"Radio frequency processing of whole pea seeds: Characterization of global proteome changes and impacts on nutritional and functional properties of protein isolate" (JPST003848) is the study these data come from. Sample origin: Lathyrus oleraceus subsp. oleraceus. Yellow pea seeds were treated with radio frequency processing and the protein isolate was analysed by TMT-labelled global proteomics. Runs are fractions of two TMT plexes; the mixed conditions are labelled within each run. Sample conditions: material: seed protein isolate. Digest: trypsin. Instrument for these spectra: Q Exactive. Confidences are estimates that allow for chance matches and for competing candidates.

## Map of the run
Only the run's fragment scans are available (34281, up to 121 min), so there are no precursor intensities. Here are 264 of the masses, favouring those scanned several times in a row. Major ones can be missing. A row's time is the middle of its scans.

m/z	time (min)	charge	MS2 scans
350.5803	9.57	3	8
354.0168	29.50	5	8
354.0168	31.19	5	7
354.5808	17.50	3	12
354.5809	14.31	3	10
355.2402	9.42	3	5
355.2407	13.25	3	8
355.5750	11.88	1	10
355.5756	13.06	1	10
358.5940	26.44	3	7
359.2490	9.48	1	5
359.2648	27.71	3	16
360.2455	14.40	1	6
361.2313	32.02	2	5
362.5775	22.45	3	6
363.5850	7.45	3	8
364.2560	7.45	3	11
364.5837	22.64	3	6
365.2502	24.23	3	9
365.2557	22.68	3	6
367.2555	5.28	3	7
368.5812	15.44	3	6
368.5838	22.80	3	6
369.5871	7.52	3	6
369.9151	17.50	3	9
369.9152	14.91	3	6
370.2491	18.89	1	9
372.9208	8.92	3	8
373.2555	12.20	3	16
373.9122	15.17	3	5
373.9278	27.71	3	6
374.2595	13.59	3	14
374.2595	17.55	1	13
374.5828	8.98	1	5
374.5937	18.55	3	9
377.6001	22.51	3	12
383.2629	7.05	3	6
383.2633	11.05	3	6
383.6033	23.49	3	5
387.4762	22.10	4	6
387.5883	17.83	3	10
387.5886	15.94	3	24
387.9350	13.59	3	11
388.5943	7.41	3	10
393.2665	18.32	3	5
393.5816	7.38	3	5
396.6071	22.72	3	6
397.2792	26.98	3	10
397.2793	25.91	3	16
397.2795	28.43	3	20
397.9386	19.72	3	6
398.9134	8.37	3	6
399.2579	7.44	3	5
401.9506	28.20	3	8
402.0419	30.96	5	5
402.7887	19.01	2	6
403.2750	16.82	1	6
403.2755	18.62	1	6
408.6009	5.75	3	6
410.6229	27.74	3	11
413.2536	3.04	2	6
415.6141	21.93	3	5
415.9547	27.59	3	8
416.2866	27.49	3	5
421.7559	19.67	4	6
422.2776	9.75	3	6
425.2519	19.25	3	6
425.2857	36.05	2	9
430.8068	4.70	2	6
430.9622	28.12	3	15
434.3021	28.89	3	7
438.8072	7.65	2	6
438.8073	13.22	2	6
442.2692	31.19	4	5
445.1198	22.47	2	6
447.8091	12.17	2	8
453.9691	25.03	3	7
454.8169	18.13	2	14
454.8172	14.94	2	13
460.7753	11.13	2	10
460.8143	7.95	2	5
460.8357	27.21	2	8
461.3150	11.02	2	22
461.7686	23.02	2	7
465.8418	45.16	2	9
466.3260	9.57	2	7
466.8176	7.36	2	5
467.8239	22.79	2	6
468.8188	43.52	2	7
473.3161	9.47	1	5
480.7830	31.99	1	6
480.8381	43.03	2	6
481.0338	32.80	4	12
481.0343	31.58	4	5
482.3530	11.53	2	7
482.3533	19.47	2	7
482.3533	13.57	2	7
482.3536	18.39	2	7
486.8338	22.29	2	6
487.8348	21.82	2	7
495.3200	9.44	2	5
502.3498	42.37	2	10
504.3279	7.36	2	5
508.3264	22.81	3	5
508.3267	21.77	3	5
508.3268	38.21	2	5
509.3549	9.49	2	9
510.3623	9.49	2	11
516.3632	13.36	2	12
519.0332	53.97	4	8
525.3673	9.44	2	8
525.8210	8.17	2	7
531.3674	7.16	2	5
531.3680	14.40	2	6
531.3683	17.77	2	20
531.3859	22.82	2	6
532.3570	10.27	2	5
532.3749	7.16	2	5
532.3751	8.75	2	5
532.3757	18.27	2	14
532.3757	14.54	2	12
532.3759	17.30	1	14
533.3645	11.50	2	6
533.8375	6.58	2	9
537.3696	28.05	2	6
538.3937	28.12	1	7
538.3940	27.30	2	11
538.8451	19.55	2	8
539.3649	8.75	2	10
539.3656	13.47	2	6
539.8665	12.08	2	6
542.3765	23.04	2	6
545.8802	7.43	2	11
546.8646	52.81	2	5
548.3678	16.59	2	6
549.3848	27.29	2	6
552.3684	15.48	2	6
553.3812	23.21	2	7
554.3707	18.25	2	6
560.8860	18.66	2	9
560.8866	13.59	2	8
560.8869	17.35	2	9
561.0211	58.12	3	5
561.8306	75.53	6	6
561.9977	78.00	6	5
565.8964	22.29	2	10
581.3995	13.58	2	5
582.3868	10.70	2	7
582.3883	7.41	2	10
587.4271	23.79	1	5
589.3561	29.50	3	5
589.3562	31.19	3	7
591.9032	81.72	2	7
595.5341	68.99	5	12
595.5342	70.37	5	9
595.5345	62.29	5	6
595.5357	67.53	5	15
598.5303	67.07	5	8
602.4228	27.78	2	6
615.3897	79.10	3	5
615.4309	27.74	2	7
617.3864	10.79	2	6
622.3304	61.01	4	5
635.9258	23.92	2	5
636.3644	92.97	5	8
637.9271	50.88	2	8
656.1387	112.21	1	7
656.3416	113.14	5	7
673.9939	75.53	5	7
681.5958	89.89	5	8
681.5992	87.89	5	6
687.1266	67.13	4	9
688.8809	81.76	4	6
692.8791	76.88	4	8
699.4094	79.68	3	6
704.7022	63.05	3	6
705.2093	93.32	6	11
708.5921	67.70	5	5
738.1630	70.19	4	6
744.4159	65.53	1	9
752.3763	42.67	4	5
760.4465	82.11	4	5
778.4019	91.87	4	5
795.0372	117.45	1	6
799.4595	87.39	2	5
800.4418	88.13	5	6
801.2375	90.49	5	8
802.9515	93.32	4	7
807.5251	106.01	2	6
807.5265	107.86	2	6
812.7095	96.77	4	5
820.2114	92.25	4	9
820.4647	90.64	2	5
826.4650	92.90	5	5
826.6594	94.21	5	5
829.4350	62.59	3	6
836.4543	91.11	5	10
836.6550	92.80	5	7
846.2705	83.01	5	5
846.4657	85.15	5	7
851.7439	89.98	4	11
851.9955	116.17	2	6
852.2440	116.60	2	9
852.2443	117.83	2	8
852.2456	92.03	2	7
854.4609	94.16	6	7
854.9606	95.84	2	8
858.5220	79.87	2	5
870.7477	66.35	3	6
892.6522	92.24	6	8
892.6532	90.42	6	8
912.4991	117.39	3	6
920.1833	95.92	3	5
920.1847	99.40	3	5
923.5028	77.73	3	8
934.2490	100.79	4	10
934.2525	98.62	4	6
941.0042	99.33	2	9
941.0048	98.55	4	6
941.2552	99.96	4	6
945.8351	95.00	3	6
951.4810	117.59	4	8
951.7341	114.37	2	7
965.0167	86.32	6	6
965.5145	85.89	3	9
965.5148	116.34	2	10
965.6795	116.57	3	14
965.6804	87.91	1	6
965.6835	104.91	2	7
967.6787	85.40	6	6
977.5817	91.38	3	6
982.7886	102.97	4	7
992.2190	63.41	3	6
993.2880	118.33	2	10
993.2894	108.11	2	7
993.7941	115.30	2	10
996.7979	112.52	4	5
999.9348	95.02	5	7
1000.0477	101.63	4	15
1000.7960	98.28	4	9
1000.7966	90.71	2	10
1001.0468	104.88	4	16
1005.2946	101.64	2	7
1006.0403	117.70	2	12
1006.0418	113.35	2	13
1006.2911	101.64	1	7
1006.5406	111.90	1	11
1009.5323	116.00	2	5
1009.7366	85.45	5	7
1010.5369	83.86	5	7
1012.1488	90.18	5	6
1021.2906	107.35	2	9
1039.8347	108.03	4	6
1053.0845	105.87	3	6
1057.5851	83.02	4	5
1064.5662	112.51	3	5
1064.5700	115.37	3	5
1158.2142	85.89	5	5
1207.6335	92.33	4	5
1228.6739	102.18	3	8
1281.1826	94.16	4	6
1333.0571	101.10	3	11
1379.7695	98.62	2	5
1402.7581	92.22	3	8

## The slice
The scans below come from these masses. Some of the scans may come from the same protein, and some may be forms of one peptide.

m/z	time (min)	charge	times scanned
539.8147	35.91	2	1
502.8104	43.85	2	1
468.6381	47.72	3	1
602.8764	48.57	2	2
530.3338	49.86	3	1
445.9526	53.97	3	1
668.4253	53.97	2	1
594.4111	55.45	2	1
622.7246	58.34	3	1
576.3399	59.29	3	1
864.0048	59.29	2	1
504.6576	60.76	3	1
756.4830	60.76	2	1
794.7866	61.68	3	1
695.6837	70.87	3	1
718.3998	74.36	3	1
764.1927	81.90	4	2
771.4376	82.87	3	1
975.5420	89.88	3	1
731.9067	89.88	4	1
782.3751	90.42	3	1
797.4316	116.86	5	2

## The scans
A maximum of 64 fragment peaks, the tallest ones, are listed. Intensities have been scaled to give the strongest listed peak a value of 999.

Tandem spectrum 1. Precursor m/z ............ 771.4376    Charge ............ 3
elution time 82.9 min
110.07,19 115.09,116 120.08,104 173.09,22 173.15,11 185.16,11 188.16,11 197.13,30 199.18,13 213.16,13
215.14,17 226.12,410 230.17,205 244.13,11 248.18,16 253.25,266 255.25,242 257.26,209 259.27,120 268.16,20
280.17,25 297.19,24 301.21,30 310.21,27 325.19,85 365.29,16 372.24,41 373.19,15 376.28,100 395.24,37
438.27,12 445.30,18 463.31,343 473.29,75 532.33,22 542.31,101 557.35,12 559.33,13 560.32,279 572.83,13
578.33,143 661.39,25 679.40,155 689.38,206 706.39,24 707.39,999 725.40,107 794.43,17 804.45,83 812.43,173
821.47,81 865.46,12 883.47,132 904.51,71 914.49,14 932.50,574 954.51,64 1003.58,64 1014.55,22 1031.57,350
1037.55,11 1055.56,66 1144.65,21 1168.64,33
Rank 1: (+229.16)-AATSFPQVILTAASFDSK(+229.16)
Confidence: high
Ion assignments:
120.08: immonium F
173.09: internal AT
185.16: internal VI-CO
197.13: internal LT-H2O
213.16: internal VI
215.14: internal LT
226.12: internal PQ
230.17: intact tag
244.13: internal TAA
301.21: b1
325.19: internal PQV
372.24: b2
373.19: internal FPQ
376.28: y1
438.27: internal PQVI
445.30: a3
463.31: y2
473.29: b3
532.33: a4
542.31: b4-H2O
560.32: b4
578.33: y3
679.40: a5
689.38: b5-H2O
707.39: b5
725.40: y4
794.43: y5-H2O
804.45: b6
812.43: y5
865.46: y6-H2O
883.47: y6
904.51: a7
914.49: b7-H2O
932.50: b7
954.51: y7
1003.58: a8
1014.55: b8-NH3
1031.57: b8
1037.55: y8-H2O
1055.56: y8
1144.65: b9
1168.64: y9

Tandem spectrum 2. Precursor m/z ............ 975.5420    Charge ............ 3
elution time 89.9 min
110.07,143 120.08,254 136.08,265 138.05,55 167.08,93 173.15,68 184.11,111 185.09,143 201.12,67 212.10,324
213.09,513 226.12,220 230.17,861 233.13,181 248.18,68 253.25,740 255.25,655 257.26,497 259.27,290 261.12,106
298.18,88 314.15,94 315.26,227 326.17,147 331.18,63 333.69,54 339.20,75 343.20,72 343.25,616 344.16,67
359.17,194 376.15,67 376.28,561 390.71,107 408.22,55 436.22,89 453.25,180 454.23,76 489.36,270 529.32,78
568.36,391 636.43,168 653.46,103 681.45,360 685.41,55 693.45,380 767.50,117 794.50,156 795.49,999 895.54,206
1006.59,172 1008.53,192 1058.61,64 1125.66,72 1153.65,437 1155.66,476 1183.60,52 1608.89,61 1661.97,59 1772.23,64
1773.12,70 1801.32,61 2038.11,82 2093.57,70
Rank 1: (+229.16)-IPQLNPNFYPDIQPYTTGFLK(+229.16)
Confidence: high
Ion assignments:
120.08: immonium F
136.08: immonium Y
184.11: internal NP-CO
185.09: internal PD-CO
212.10: internal NP
213.09: internal PD
226.12: internal PQ
230.17: intact tag
233.13: internal YP-CO
261.12: internal YP
315.26: a1
326.17: internal PDI
339.20: internal PQL
343.25: b1
359.17: internal PNF
376.15: internal YPD
376.28: y1
453.25: internal PQLN
454.23: internal PDIQ
489.36: y2
568.36: b3
636.43: y3
653.46: a4
681.45: b4
693.45: y4
767.50: a5
794.50: y5
795.49: b5
895.54: y6
1006.59: b7
1058.61: y7
1125.66: a8
1153.65: b8
1155.66: y8
1608.89: y12

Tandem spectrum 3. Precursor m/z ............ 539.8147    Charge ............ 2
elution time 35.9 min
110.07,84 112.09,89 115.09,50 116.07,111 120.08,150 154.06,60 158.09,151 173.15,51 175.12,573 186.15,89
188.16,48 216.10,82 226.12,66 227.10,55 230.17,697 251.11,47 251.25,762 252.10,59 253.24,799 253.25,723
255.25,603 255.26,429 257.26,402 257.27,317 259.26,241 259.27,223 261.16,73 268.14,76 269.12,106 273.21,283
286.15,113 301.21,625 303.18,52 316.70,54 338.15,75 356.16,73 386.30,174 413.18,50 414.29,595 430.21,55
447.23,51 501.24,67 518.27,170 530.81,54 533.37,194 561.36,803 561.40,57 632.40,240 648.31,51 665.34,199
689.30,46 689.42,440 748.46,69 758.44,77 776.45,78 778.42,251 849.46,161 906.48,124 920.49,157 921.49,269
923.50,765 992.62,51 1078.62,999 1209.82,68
Rank 1: (+229.16)-ALFAGSQR
Confidence: high
Ion assignments:
112.09: immonium R-NH3
120.08: immonium F
158.09: y1-NH3
175.12: y1
216.10: internal AGS
230.17: intact tag
273.21: a1
286.15: y2-NH3
301.21: b1
303.18: y2
386.30: a2
414.29: b2
430.21: y4-NH3
447.23: y4
501.24: y5-NH3
518.27: y5
530.81: precursor-H2O^2
533.37: a3
561.36: b3
632.40: b4
648.31: y6-NH3
665.34: y6
689.42: b5
748.46: a6
758.44: b6-H2O
776.45: b6
778.42: y7
1078.62: precursor

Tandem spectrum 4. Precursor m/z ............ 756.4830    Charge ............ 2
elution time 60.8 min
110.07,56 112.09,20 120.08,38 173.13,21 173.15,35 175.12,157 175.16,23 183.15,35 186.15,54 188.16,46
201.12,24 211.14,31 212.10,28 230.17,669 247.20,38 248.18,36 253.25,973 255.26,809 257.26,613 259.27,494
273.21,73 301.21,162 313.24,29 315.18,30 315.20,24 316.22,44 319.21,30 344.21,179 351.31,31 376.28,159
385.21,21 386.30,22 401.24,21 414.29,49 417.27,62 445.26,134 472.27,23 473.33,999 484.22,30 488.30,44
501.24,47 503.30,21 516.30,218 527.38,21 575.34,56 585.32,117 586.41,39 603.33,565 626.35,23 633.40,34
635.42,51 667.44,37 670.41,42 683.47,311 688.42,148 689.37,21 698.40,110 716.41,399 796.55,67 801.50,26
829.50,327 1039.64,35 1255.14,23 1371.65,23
Rank 1: (+229.16)-NTASILPLPK(+229.16)
Confidence: fairly high
Other contenders: (+229.16)-NTASLLPLPK(+229.16) (very low)
Ion assignments for the leading candidate:
173.13: internal SI-CO
183.15: internal LP-CO
201.12: internal SI
211.14: internal LP
230.17: intact tag
316.22: a1
344.21: b1
376.28: y1
417.27: a2
445.26: b2
473.33: y2
488.30: a3
516.30: b3
575.34: a4
585.32: b4-H2O
586.41: y3
603.33: b4
683.47: y4
688.42: a5
698.40: b5-H2O
716.41: b5
796.55: y5
801.50: a6
829.50: b6
1039.64: b8

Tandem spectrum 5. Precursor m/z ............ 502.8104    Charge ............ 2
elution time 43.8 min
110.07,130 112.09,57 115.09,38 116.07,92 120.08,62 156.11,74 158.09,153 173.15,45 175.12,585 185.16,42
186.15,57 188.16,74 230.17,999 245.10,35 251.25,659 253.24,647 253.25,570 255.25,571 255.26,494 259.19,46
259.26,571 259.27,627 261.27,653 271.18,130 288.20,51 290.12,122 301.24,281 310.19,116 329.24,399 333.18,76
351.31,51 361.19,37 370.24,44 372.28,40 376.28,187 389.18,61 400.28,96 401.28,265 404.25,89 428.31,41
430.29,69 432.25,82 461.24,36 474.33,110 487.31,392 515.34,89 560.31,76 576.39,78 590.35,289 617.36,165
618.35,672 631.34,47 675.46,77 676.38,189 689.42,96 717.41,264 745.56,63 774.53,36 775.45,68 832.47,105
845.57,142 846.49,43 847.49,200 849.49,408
Rank 1: (+229.16)-VTGMVLR
Confidence: high
Ion assignments:
112.09: immonium R-NH3
158.09: y1-NH3
175.12: y1
230.17: intact tag
271.18: y2-NH3
288.20: y2
290.12: internal TGM
301.24: a1
329.24: b1
370.24: y3-NH3
389.18: internal TGMV
430.29: b2
487.31: b3
590.35: a4
618.35: b4
676.38: y6
689.42: a5
717.41: b5

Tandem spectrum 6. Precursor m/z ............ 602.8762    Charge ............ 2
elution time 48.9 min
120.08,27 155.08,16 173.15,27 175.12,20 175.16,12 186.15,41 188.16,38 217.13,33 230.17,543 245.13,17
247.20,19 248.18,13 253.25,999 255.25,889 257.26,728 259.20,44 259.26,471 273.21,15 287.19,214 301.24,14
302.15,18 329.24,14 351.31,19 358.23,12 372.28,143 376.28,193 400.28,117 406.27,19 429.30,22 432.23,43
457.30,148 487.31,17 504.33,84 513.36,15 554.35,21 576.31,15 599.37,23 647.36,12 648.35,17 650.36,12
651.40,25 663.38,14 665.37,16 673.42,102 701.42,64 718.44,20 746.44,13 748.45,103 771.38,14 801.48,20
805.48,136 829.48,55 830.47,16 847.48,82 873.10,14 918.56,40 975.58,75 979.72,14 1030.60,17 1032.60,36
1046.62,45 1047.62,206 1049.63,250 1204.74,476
Rank 1: (+229.16)-GLGPFQK(+229.16)
Confidence: high
Ion assignments:
120.08: immonium F
230.17: intact tag
259.20: a1
287.19: b1
302.15: internal GPF
372.28: a2
376.28: y1
400.28: b2
429.30: a3
457.30: b3
487.31: y2-NH3
504.33: y2
554.35: b4
651.40: y3
673.42: a5
701.42: b5
748.45: y4
801.48: a6
805.48: y5
829.48: b6
918.56: y6
1204.74: precursor

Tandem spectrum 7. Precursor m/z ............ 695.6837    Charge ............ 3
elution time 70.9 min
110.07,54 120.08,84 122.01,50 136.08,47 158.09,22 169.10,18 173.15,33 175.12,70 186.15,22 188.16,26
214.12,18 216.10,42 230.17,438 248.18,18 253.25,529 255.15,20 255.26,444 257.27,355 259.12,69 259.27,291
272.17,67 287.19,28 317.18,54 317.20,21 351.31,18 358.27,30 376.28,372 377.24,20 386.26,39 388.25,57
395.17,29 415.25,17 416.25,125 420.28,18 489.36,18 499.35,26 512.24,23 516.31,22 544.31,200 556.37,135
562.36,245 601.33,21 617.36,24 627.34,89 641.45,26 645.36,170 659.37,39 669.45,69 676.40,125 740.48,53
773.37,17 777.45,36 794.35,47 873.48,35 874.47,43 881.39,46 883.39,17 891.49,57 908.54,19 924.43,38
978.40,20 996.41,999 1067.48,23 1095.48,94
Rank 1: [+229.1629]-WQTC[+45.9877]SDVVNTNWK[+229.1629]
Confidence: fairly high
Ion assignments:
214.12: internal VN
216.10: internal NT
230.17: intact tag
358.27: y1-H2O
376.28: y1
388.25: a1
416.25: b1
516.31: a2
544.31: b2
562.36: y2
617.36: a3
627.34: b3-H2O
645.36: b3
659.37: y3-NH3
676.40: y3
777.45: y4
794.35: b4
873.48: y5-H2O
874.47: y5-NH3
881.39: b5
891.49: y5
978.40: b6-H2O
996.41: b6
1067.48: a7
1095.48: b7

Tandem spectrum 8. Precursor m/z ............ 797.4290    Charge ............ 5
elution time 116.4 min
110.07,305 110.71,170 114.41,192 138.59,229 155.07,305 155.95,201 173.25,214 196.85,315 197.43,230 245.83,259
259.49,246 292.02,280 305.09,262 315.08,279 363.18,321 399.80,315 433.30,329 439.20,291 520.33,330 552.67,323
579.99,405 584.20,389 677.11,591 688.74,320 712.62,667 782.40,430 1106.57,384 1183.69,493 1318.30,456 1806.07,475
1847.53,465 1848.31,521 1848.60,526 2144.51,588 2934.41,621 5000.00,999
Rank 1: unassigned

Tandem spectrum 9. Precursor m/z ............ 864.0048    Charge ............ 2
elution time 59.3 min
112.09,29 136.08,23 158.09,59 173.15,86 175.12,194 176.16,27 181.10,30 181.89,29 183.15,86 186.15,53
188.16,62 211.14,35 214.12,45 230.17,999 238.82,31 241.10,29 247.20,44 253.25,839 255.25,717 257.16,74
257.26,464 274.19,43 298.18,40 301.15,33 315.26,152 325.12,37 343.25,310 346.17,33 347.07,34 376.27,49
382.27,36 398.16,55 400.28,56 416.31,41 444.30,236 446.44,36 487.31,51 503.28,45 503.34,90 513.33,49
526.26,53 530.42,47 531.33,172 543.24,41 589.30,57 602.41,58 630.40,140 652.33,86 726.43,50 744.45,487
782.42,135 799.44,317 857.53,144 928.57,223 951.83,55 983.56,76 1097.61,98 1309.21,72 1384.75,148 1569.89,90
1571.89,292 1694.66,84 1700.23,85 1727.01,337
Rank 1: (+229.16)-LTSVNLAPISGGNVR
Confidence: high
Ion assignments:
112.09: immonium R-NH3
158.09: y1-NH3
175.12: y1
230.17: intact tag
257.16: y2-NH3
274.19: y2
298.18: internal PIS
301.15: internal SVN
315.26: a1
343.25: b1
416.31: a2
444.30: b2
503.34: a3
513.33: b3-H2O
526.26: internal PISGGN
531.33: b3
589.30: y6
602.41: a4
630.40: b4
726.43: b5-H2O
744.45: b5
782.42: y8-NH3
799.44: y8
857.53: b6
928.57: b7
983.56: y10
1097.61: y11
1384.75: y14
1727.01: precursor

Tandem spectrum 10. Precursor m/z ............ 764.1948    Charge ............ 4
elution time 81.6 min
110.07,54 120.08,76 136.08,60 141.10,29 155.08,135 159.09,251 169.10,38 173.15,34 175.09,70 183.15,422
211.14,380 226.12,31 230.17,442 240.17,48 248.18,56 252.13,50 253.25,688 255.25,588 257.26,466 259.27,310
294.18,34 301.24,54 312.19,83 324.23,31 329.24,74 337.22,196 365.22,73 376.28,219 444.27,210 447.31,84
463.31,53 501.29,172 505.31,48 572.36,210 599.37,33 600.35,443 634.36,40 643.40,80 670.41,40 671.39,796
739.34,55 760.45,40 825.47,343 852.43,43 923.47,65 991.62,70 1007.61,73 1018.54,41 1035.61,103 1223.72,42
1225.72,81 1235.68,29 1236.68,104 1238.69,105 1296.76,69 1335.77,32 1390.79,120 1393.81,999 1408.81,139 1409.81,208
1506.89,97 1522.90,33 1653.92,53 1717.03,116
Rank 1: no reliable match

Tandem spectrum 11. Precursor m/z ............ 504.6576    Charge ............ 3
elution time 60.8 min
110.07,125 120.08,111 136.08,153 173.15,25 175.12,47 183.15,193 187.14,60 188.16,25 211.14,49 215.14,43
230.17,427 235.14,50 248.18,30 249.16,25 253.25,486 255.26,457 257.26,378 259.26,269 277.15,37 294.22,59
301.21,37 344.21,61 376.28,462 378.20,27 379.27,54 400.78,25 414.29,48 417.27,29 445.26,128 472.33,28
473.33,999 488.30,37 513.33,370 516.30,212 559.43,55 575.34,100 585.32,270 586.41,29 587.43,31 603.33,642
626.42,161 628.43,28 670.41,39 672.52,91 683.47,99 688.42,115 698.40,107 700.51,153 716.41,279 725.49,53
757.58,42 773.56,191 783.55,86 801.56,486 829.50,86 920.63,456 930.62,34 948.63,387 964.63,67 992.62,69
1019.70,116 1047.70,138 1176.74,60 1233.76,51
Same neutral mass as scan 4, in a different charge state and at about the same time. Recurring here: that scan's b3, b4, b5, b6, y1, y2, y3 and y4.
Rank 1: (+229.16)-NTASILPLPK(+229.16)
Confidence: fairly high
Other contenders: (+229.16)-NTASLLPLPK(+229.16) (very low)
Ion assignments for the leading candidate:
230.17: intact tag
344.21: b1
376.28: y1
417.27: a2
445.26: b2
473.33: y2
488.30: a3
516.30: b3
575.34: a4
585.32: b4-H2O
586.41: y3
603.33: b4
683.47: y4
688.42: a5
698.40: b5-H2O
716.41: b5
829.50: b6

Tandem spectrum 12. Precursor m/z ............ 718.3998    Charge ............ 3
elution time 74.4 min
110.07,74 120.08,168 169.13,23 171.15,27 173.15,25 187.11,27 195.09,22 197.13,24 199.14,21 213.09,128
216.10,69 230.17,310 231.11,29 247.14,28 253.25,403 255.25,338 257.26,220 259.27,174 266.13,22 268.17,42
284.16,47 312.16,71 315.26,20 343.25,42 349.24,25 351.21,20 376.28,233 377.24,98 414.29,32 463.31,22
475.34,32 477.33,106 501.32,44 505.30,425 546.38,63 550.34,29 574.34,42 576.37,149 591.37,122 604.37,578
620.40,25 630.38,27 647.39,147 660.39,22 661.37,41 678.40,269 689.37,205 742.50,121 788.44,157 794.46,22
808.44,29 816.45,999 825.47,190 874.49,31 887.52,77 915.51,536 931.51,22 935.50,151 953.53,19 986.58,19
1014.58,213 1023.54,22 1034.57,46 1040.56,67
Rank 1: (+229.16)-FQVPDVVVSQFSNTK(+229.16)
Confidence: fairly high
Ion assignments:
120.08: immonium F
169.13: internal VP-CO
171.15: internal VV-CO
187.11: internal VS
197.13: internal VP
199.14: internal VV
213.09: internal PD
216.10: internal SQ
230.17: intact tag
312.16: internal VPD
349.24: a1
376.28: y1
377.24: b1
477.33: y2
505.30: b2
574.34: y3-NH3
576.37: a3
591.37: y3
604.37: b3
660.39: y4-H2O
661.37: y4-NH3
678.40: y4
808.44: y5-NH3
816.45: b5
825.47: y5
887.52: a6
915.51: b6
953.53: y6
986.58: a7
1014.58: b7
1023.54: y7-NH3
1040.56: y7

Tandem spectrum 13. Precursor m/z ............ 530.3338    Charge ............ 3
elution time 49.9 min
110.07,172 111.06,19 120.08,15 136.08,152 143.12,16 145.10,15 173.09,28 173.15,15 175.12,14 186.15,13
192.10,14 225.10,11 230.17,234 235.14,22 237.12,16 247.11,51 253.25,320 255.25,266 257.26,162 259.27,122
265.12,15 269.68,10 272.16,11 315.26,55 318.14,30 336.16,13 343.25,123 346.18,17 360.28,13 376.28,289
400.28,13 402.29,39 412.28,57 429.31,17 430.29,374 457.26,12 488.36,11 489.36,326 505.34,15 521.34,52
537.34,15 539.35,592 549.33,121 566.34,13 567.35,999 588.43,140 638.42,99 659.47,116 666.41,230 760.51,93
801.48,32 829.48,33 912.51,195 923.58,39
Rank 1: (+229.16)-LSHVYTAVLK(+229.16)
Confidence: high
Ion assignments:
110.07: immonium H
136.08: immonium Y
145.10: internal TA-CO
173.09: internal TA
225.10: internal SH
230.17: intact tag
237.12: internal YT-CO
247.11: internal YT-H2O
265.12: internal YT
272.16: internal TAV
315.26: a1
318.14: internal YTA-H2O
336.16: internal YTA
343.25: b1
376.28: y1
402.29: a2
412.28: b2-H2O
430.29: b2
489.36: y2
539.35: a3
549.33: b3-H2O
567.35: b3
588.43: y3
638.42: a4
659.47: y4
666.41: b4
760.51: y5
801.48: a5
829.48: b5
912.51: b6-H2O
923.58: y6

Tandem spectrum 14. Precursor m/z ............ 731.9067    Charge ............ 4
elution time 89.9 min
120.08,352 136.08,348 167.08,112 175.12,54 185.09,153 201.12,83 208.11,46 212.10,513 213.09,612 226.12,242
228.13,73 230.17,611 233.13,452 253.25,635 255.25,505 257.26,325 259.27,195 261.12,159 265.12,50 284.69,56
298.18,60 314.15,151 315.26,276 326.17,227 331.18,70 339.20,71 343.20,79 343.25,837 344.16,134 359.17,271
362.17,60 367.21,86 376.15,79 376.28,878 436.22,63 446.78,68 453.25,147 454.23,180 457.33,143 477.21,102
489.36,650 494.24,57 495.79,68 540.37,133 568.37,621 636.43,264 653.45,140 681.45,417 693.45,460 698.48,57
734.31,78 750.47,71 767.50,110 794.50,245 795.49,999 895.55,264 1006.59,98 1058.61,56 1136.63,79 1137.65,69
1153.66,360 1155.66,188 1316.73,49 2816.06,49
Same neutral mass as scan 2, at another charge and at about the same time. The peaks in common include scan 2's y1, y2, y3, y4, y5, y6, y7 and y8.
Rank 1: (+229.16)-IPQLNPNFYPDIQPYTTGFLK(+229.16)
Confidence: high
Ion assignments:
120.08: immonium F
136.08: immonium Y
185.09: internal PD-CO
212.10: internal NP
213.09: internal PD
226.12: internal PQ
228.13: internal LN
230.17: intact tag
233.13: internal YP-CO
261.12: internal YP
265.12: internal YT
315.26: a1
326.17: internal PDI
339.20: internal PQL
343.25: b1
344.16: internal PYT-H2O
359.17: internal PNF
362.17: internal PYT
376.15: internal YPD
376.28: y1
453.25: internal PQLN
454.23: internal PDIQ
489.36: y2
540.37: a3
568.37: b3
636.43: y3
653.45: a4
681.45: b4
693.45: y4
734.31: internal PNFYPD
767.50: a5
794.50: y5
795.49: b5
895.55: y6
1006.59: b7
1058.61: y7
1136.63: b8-NH3
1137.65: y8-H2O
1153.66: b8
1155.66: y8
1316.73: b9

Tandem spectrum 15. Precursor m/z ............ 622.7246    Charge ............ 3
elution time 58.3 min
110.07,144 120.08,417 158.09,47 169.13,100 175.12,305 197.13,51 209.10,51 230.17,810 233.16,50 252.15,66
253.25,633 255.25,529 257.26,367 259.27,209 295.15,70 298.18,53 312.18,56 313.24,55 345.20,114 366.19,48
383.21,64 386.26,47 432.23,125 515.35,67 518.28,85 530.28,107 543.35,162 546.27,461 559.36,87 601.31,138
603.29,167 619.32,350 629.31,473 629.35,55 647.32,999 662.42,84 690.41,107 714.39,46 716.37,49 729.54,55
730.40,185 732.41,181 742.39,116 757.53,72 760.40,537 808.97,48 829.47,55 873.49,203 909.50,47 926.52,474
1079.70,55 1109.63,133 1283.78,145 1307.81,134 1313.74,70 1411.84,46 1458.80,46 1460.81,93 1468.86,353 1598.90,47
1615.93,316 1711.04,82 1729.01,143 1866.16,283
Rank 1: (+229.16)-IGK(+229.16)PPQIDISALR
Confidence: fairly high
Ion assignments:
158.09: y1-NH3
175.12: y1
230.17: intact tag
559.36: y5
729.54: a3
757.53: b3
1079.70: b6
1109.63: y10
1307.81: b8
1866.16: precursor
Probable co-eluting peptide: (+229.16)-DSNTLLFGQK(+229.16)PVTVFAHR (4+), giving y2 312.18, y3 383.21, b2 432.23, y4 530.28, b3 546.27, y5 629.35, b4 647.32, y6 730.40, b5 760.40, y7 829.47, b6 873.49, y8 926.52, y9 1283.78, y10 1411.84, y11 1468.86, y12 1615.93, y13 1729.01

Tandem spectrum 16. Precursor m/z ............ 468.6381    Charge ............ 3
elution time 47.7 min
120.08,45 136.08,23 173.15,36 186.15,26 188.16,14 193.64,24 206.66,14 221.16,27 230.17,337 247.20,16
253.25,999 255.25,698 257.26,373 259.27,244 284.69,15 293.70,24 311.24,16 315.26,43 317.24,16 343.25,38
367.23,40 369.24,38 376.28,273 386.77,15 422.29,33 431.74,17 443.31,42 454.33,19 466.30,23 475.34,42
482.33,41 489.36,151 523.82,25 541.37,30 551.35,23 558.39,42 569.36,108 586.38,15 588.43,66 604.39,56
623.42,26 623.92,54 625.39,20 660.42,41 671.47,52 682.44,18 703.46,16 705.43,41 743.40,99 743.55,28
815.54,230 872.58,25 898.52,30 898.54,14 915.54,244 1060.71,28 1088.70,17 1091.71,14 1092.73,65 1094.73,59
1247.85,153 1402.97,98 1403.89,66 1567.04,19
Rank 1: (+229.16)-RLSLTDLK(+229.16)
Confidence: low
Other contenders: (+229.16)-RLSLTDIK(+229.16) (low)
Ion assignments for the leading candidate:
193.64: b1^2
230.17: intact tag
284.69: b3-H2O^2
293.70: b3^2
376.28: y1
482.33: b2-NH3
489.36: y2
558.39: a3
569.36: b3-NH3
586.38: y3-H2O
604.39: y3
682.44: b4-NH3
705.43: y4
898.52: b6-NH3
915.54: b6
1403.89: precursor

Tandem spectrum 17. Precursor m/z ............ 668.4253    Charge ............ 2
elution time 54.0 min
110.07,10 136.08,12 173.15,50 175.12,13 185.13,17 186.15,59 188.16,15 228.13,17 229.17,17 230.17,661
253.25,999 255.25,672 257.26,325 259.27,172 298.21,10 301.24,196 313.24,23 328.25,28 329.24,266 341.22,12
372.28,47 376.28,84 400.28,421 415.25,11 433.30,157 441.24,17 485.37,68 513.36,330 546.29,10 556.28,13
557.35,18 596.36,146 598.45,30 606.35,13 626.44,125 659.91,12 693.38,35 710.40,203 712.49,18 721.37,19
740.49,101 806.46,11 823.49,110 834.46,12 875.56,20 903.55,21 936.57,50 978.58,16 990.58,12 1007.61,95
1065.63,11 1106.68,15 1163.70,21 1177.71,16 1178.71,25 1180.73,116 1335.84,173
Rank 1: (+229.16)-VALINYGK(+229.16)
Confidence: high
Ion assignments:
136.08: immonium Y
185.13: internal AL
228.13: internal IN
230.17: intact tag
298.21: internal ALI
301.24: a1
329.24: b1
341.22: internal LIN
372.28: a2
376.28: y1
400.28: b2
433.30: y2
485.37: a3
513.36: b3
596.36: y3
598.45: a4
626.44: b4
659.91: precursor-NH3^2
693.38: y4-NH3
710.40: y4
712.49: a5
740.49: b5
806.46: y5-NH3
823.49: y5
875.56: a6
903.55: b6
936.57: y6
990.58: y7-NH3
1007.61: y7
1335.84: precursor

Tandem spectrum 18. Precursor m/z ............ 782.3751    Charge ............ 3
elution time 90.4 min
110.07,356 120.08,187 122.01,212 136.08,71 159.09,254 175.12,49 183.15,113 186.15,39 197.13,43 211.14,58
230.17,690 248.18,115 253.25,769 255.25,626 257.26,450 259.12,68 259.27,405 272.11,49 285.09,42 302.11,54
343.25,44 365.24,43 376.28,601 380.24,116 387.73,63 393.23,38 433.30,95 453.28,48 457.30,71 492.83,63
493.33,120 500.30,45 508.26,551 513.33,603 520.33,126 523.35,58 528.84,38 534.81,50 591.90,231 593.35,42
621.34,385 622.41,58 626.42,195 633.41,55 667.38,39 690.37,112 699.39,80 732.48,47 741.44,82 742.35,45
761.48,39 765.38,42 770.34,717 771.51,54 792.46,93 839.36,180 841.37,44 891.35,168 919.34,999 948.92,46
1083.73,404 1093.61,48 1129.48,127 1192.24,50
Rank 1: [+229.1629]-YDIC[+45.9877]C[+45.9877]PIMSAWDLHK[+229.1629]
Confidence: fairly high
Ion assignments:
110.07: immonium H
136.08: immonium Y
159.09: immonium W
183.15: internal PI-CO
211.14: internal PI
230.17: intact tag
302.11: internal WD
365.24: a1
376.28: y1
393.23: b1
508.26: b2
513.33: y2
593.35: a3
621.34: b3
626.42: y3
741.44: y4
742.35: a4
770.34: b4
891.35: a5
919.34: b5
1129.48: b7

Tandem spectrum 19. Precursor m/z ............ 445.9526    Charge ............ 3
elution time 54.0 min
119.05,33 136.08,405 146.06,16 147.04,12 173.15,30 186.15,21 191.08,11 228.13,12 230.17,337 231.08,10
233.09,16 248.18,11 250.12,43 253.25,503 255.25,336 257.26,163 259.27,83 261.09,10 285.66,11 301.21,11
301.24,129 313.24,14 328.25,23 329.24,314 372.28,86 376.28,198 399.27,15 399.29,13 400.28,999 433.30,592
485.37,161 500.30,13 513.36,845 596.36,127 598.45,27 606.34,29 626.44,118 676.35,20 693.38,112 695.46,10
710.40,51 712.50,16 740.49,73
Same neutral mass as scan 17, in a different charge state and at about the same time. Shared peaks include that scan's b2, b3, b4, b5, y1, y2, y3 and y4.
Rank 1: (+229.16)-VALINYGK(+229.16)
Confidence: high
Ion assignments:
136.08: immonium Y
228.13: internal IN
230.17: intact tag
301.24: a1
329.24: b1
372.28: a2
376.28: y1
400.28: b2
433.30: y2
485.37: a3
513.36: b3
596.36: y3
598.45: a4
626.44: b4
693.38: y4-NH3
710.40: y4
740.49: b5

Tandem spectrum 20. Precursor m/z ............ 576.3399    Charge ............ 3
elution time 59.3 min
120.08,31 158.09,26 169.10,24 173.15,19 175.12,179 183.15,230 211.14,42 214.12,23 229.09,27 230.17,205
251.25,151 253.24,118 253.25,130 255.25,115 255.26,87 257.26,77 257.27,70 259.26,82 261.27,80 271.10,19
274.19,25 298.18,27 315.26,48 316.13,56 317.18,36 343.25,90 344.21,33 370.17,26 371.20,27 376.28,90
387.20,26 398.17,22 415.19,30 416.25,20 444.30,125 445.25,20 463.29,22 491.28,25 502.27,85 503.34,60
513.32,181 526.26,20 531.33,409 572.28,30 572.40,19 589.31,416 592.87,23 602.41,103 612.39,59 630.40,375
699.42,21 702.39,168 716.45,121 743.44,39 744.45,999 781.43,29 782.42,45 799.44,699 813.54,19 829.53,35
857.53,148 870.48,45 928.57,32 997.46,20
Same neutral mass as scan 9, in a different charge state and at about the same time. Recurring here: scan 9's b4, b5, b6, b7, y1, y2, y6 and y8.
Rank 1: (+229.16)-LTSVNLAPISGGNVR
Confidence: high
Ion assignments:
158.09: y1-NH3
169.10: internal AP
175.12: y1
183.15: internal PI-CO
211.14: internal PI
214.12: internal VN
229.09: internal GGN
230.17: intact tag
274.19: y2
298.18: internal PIS
315.26: a1
316.13: internal SGGN
343.25: b1
371.20: y3-NH3
444.30: b2
445.25: y4
502.27: y5
503.34: a3
513.32: b3-H2O
526.26: internal PISGGN
531.33: b3
572.28: y6-NH3
589.31: y6
602.41: a4
612.39: b4-H2O
630.40: b4
702.39: y7
716.45: a5
744.45: b5
781.43: y8-H2O
782.42: y8-NH3
799.44: y8
829.53: a6
857.53: b6
870.48: y9
928.57: b7

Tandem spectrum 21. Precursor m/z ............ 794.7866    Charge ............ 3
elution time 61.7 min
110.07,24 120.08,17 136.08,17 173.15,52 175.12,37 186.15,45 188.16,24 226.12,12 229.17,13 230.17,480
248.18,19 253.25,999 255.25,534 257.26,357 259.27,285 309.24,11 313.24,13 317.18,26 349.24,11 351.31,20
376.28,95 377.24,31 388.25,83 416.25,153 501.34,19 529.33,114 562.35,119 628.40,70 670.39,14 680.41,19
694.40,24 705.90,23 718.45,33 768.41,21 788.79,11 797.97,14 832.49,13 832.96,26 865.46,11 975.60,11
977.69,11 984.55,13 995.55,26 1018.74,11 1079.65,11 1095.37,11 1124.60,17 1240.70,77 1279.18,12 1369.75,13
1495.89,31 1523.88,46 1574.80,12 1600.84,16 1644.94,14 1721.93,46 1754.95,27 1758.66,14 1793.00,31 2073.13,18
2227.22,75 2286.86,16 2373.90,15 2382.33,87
Rank 1: (+229.16)-WIVSGK(+229.16)EEYNGVWK(+229.16)
Confidence: high
Ion assignments:
136.08: immonium Y
230.17: intact tag
376.28: y1
388.25: a1
416.25: b1
501.34: a2
529.33: b2
562.35: y2
628.40: b3
694.40: b8^2
718.45: y4
788.79: precursor-H2O^3
832.49: y5
832.96: b10^2
995.55: y6
1124.60: y7
1721.93: b11
1754.95: y11
2382.33: precursor

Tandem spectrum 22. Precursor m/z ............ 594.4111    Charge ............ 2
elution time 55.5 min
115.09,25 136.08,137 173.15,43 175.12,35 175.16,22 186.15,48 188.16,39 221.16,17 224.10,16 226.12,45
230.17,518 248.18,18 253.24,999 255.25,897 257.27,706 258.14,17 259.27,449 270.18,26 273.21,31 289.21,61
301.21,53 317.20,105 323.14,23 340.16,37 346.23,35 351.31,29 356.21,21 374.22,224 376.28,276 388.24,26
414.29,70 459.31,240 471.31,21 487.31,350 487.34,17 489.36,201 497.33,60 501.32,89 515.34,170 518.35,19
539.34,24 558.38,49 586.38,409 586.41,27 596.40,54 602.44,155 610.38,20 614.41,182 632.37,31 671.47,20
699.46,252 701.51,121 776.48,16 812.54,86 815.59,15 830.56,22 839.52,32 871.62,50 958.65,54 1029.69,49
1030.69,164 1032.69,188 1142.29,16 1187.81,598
Rank 1: (+229.16)-SGIVLLK(+229.16)
Confidence: high
Ion assignments:
230.17: intact tag
270.18: internal GIV
289.21: a1
317.20: b1
346.23: a2
356.21: b2-H2O
374.22: b2
376.28: y1
459.31: a3
487.31: b3
489.36: y2
558.38: a4
586.38: b4
602.44: y3
671.47: a5
699.46: b5
701.51: y4
812.54: b6
871.62: y6
1187.81: precursor

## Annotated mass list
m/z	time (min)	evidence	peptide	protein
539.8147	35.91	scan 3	(+229.16)-ALFAGSQR	Probable glucan 1,3-alpha-glucosidase (A0A9D5AGN1)
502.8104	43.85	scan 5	(+229.16)-VTGMVLR	Proline iminopeptidase (A0A9D5H0P7)
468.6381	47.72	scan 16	(+229.16)-RLSLTDLK(+229.16) (I or L uncertain)	Large ribosomal subunit protein eL14 (P55844)
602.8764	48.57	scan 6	(+229.16)-GLGPFQK(+229.16)	UspA domain-containing protein (A0A9D5GV18)
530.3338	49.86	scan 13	(+229.16)-LSHVYTAVLK(+229.16)	Calnexin homolog (O82709)
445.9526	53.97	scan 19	(+229.16)-VALINYGK(+229.16)	Large ribosomal subunit protein eL14 (P55844)
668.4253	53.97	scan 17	(+229.16)-VALINYGK(+229.16)	Large ribosomal subunit protein eL14 (P55844)
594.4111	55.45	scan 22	(+229.16)-SGIVLLK(+229.16)	Beta-D-xylosidase 7 (A0A9D5B6G5)
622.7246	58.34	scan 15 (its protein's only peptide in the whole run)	(+229.16)-IGK(+229.16)PPQIDISALR	NAD(P)H-hydrate epimerase (A0A9D4WMS2) (rests on one peptide)
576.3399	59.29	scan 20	(+229.16)-LTSVNLAPISGGNVR	Probable glucan 1,3-alpha-glucosidase (A0A9D5AGN1)
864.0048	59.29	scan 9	(+229.16)-LTSVNLAPISGGNVR	Probable glucan 1,3-alpha-glucosidase (A0A9D5AGN1)
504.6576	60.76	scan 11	(+229.16)-NTASILPLPK(+229.16)	Beta-D-xylosidase 7 (A0A9D5B6G5)
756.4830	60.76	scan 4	(+229.16)-NTASILPLPK(+229.16)	Beta-D-xylosidase 7 (A0A9D5B6G5)
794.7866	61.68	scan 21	(+229.16)-WIVSGK(+229.16)EEYNGVWK(+229.16)	Calnexin homolog (O82709)
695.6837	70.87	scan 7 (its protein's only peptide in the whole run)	[+229.1629]-WQTC[+45.9877]SDVVNTNWK[+229.1629]	Carboxypeptidase (A0A9D4YLY8) (rests on one peptide)
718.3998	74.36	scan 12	(+229.16)-FQVPDVVVSQFSNTK(+229.16)	Probable glucan 1,3-alpha-glucosidase (A0A9D5AGN1)
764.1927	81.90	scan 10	unlabelled	-
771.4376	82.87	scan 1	(+229.16)-AATSFPQVILTAASFDSK(+229.16)	Beta-D-xylosidase 7 (A0A9D5B6G5)
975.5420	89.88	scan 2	(+229.16)-IPQLNPNFYPDIQPYTTGFLK(+229.16)	Proline iminopeptidase (A0A9D5H0P7)
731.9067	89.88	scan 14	(+229.16)-IPQLNPNFYPDIQPYTTGFLK(+229.16)	Proline iminopeptidase (A0A9D5H0P7)
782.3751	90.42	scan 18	[+229.1629]-YDIC[+45.9877]C[+45.9877]PIMSAWDLHK[+229.1629]	Proline iminopeptidase (A0A9D5H0P7)
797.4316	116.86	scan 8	unlabelled	-

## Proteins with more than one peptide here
- Scans 1, 4, 11 and 22: 3 peptides of Beta-D-xylosidase 7 (KIW84_022300, A0A9D5B6G5). These scans cover residues 119-136 and 410-426 of its 785 residues.
- Scans 2, 5, 14 and 18: 3 peptides of Proline iminopeptidase (KIW84_015630, A0A9D5H0P7). These scans cover residues 71-91, 201-207 and 339-353 of its 395 residues.
- Scans 3, 9, 12 and 20: 3 peptides of Probable glucan 1,3-alpha-glucosidase (KIW84_051910, A0A9D5AGN1). These scans cover residues 106-120, 566-573 and 833-847 of its 914 residues.
- Scans 13 and 21: 2 peptides of Calnexin homolog (O82709). These scans cover residues 53-66 and 189-198 of its 551 residues.
- Scans 16, 17 and 19: 2 peptides of Large ribosomal subunit protein eL14 (P55844). These scans cover residues 12-19 and 52-59 of its 133 residues.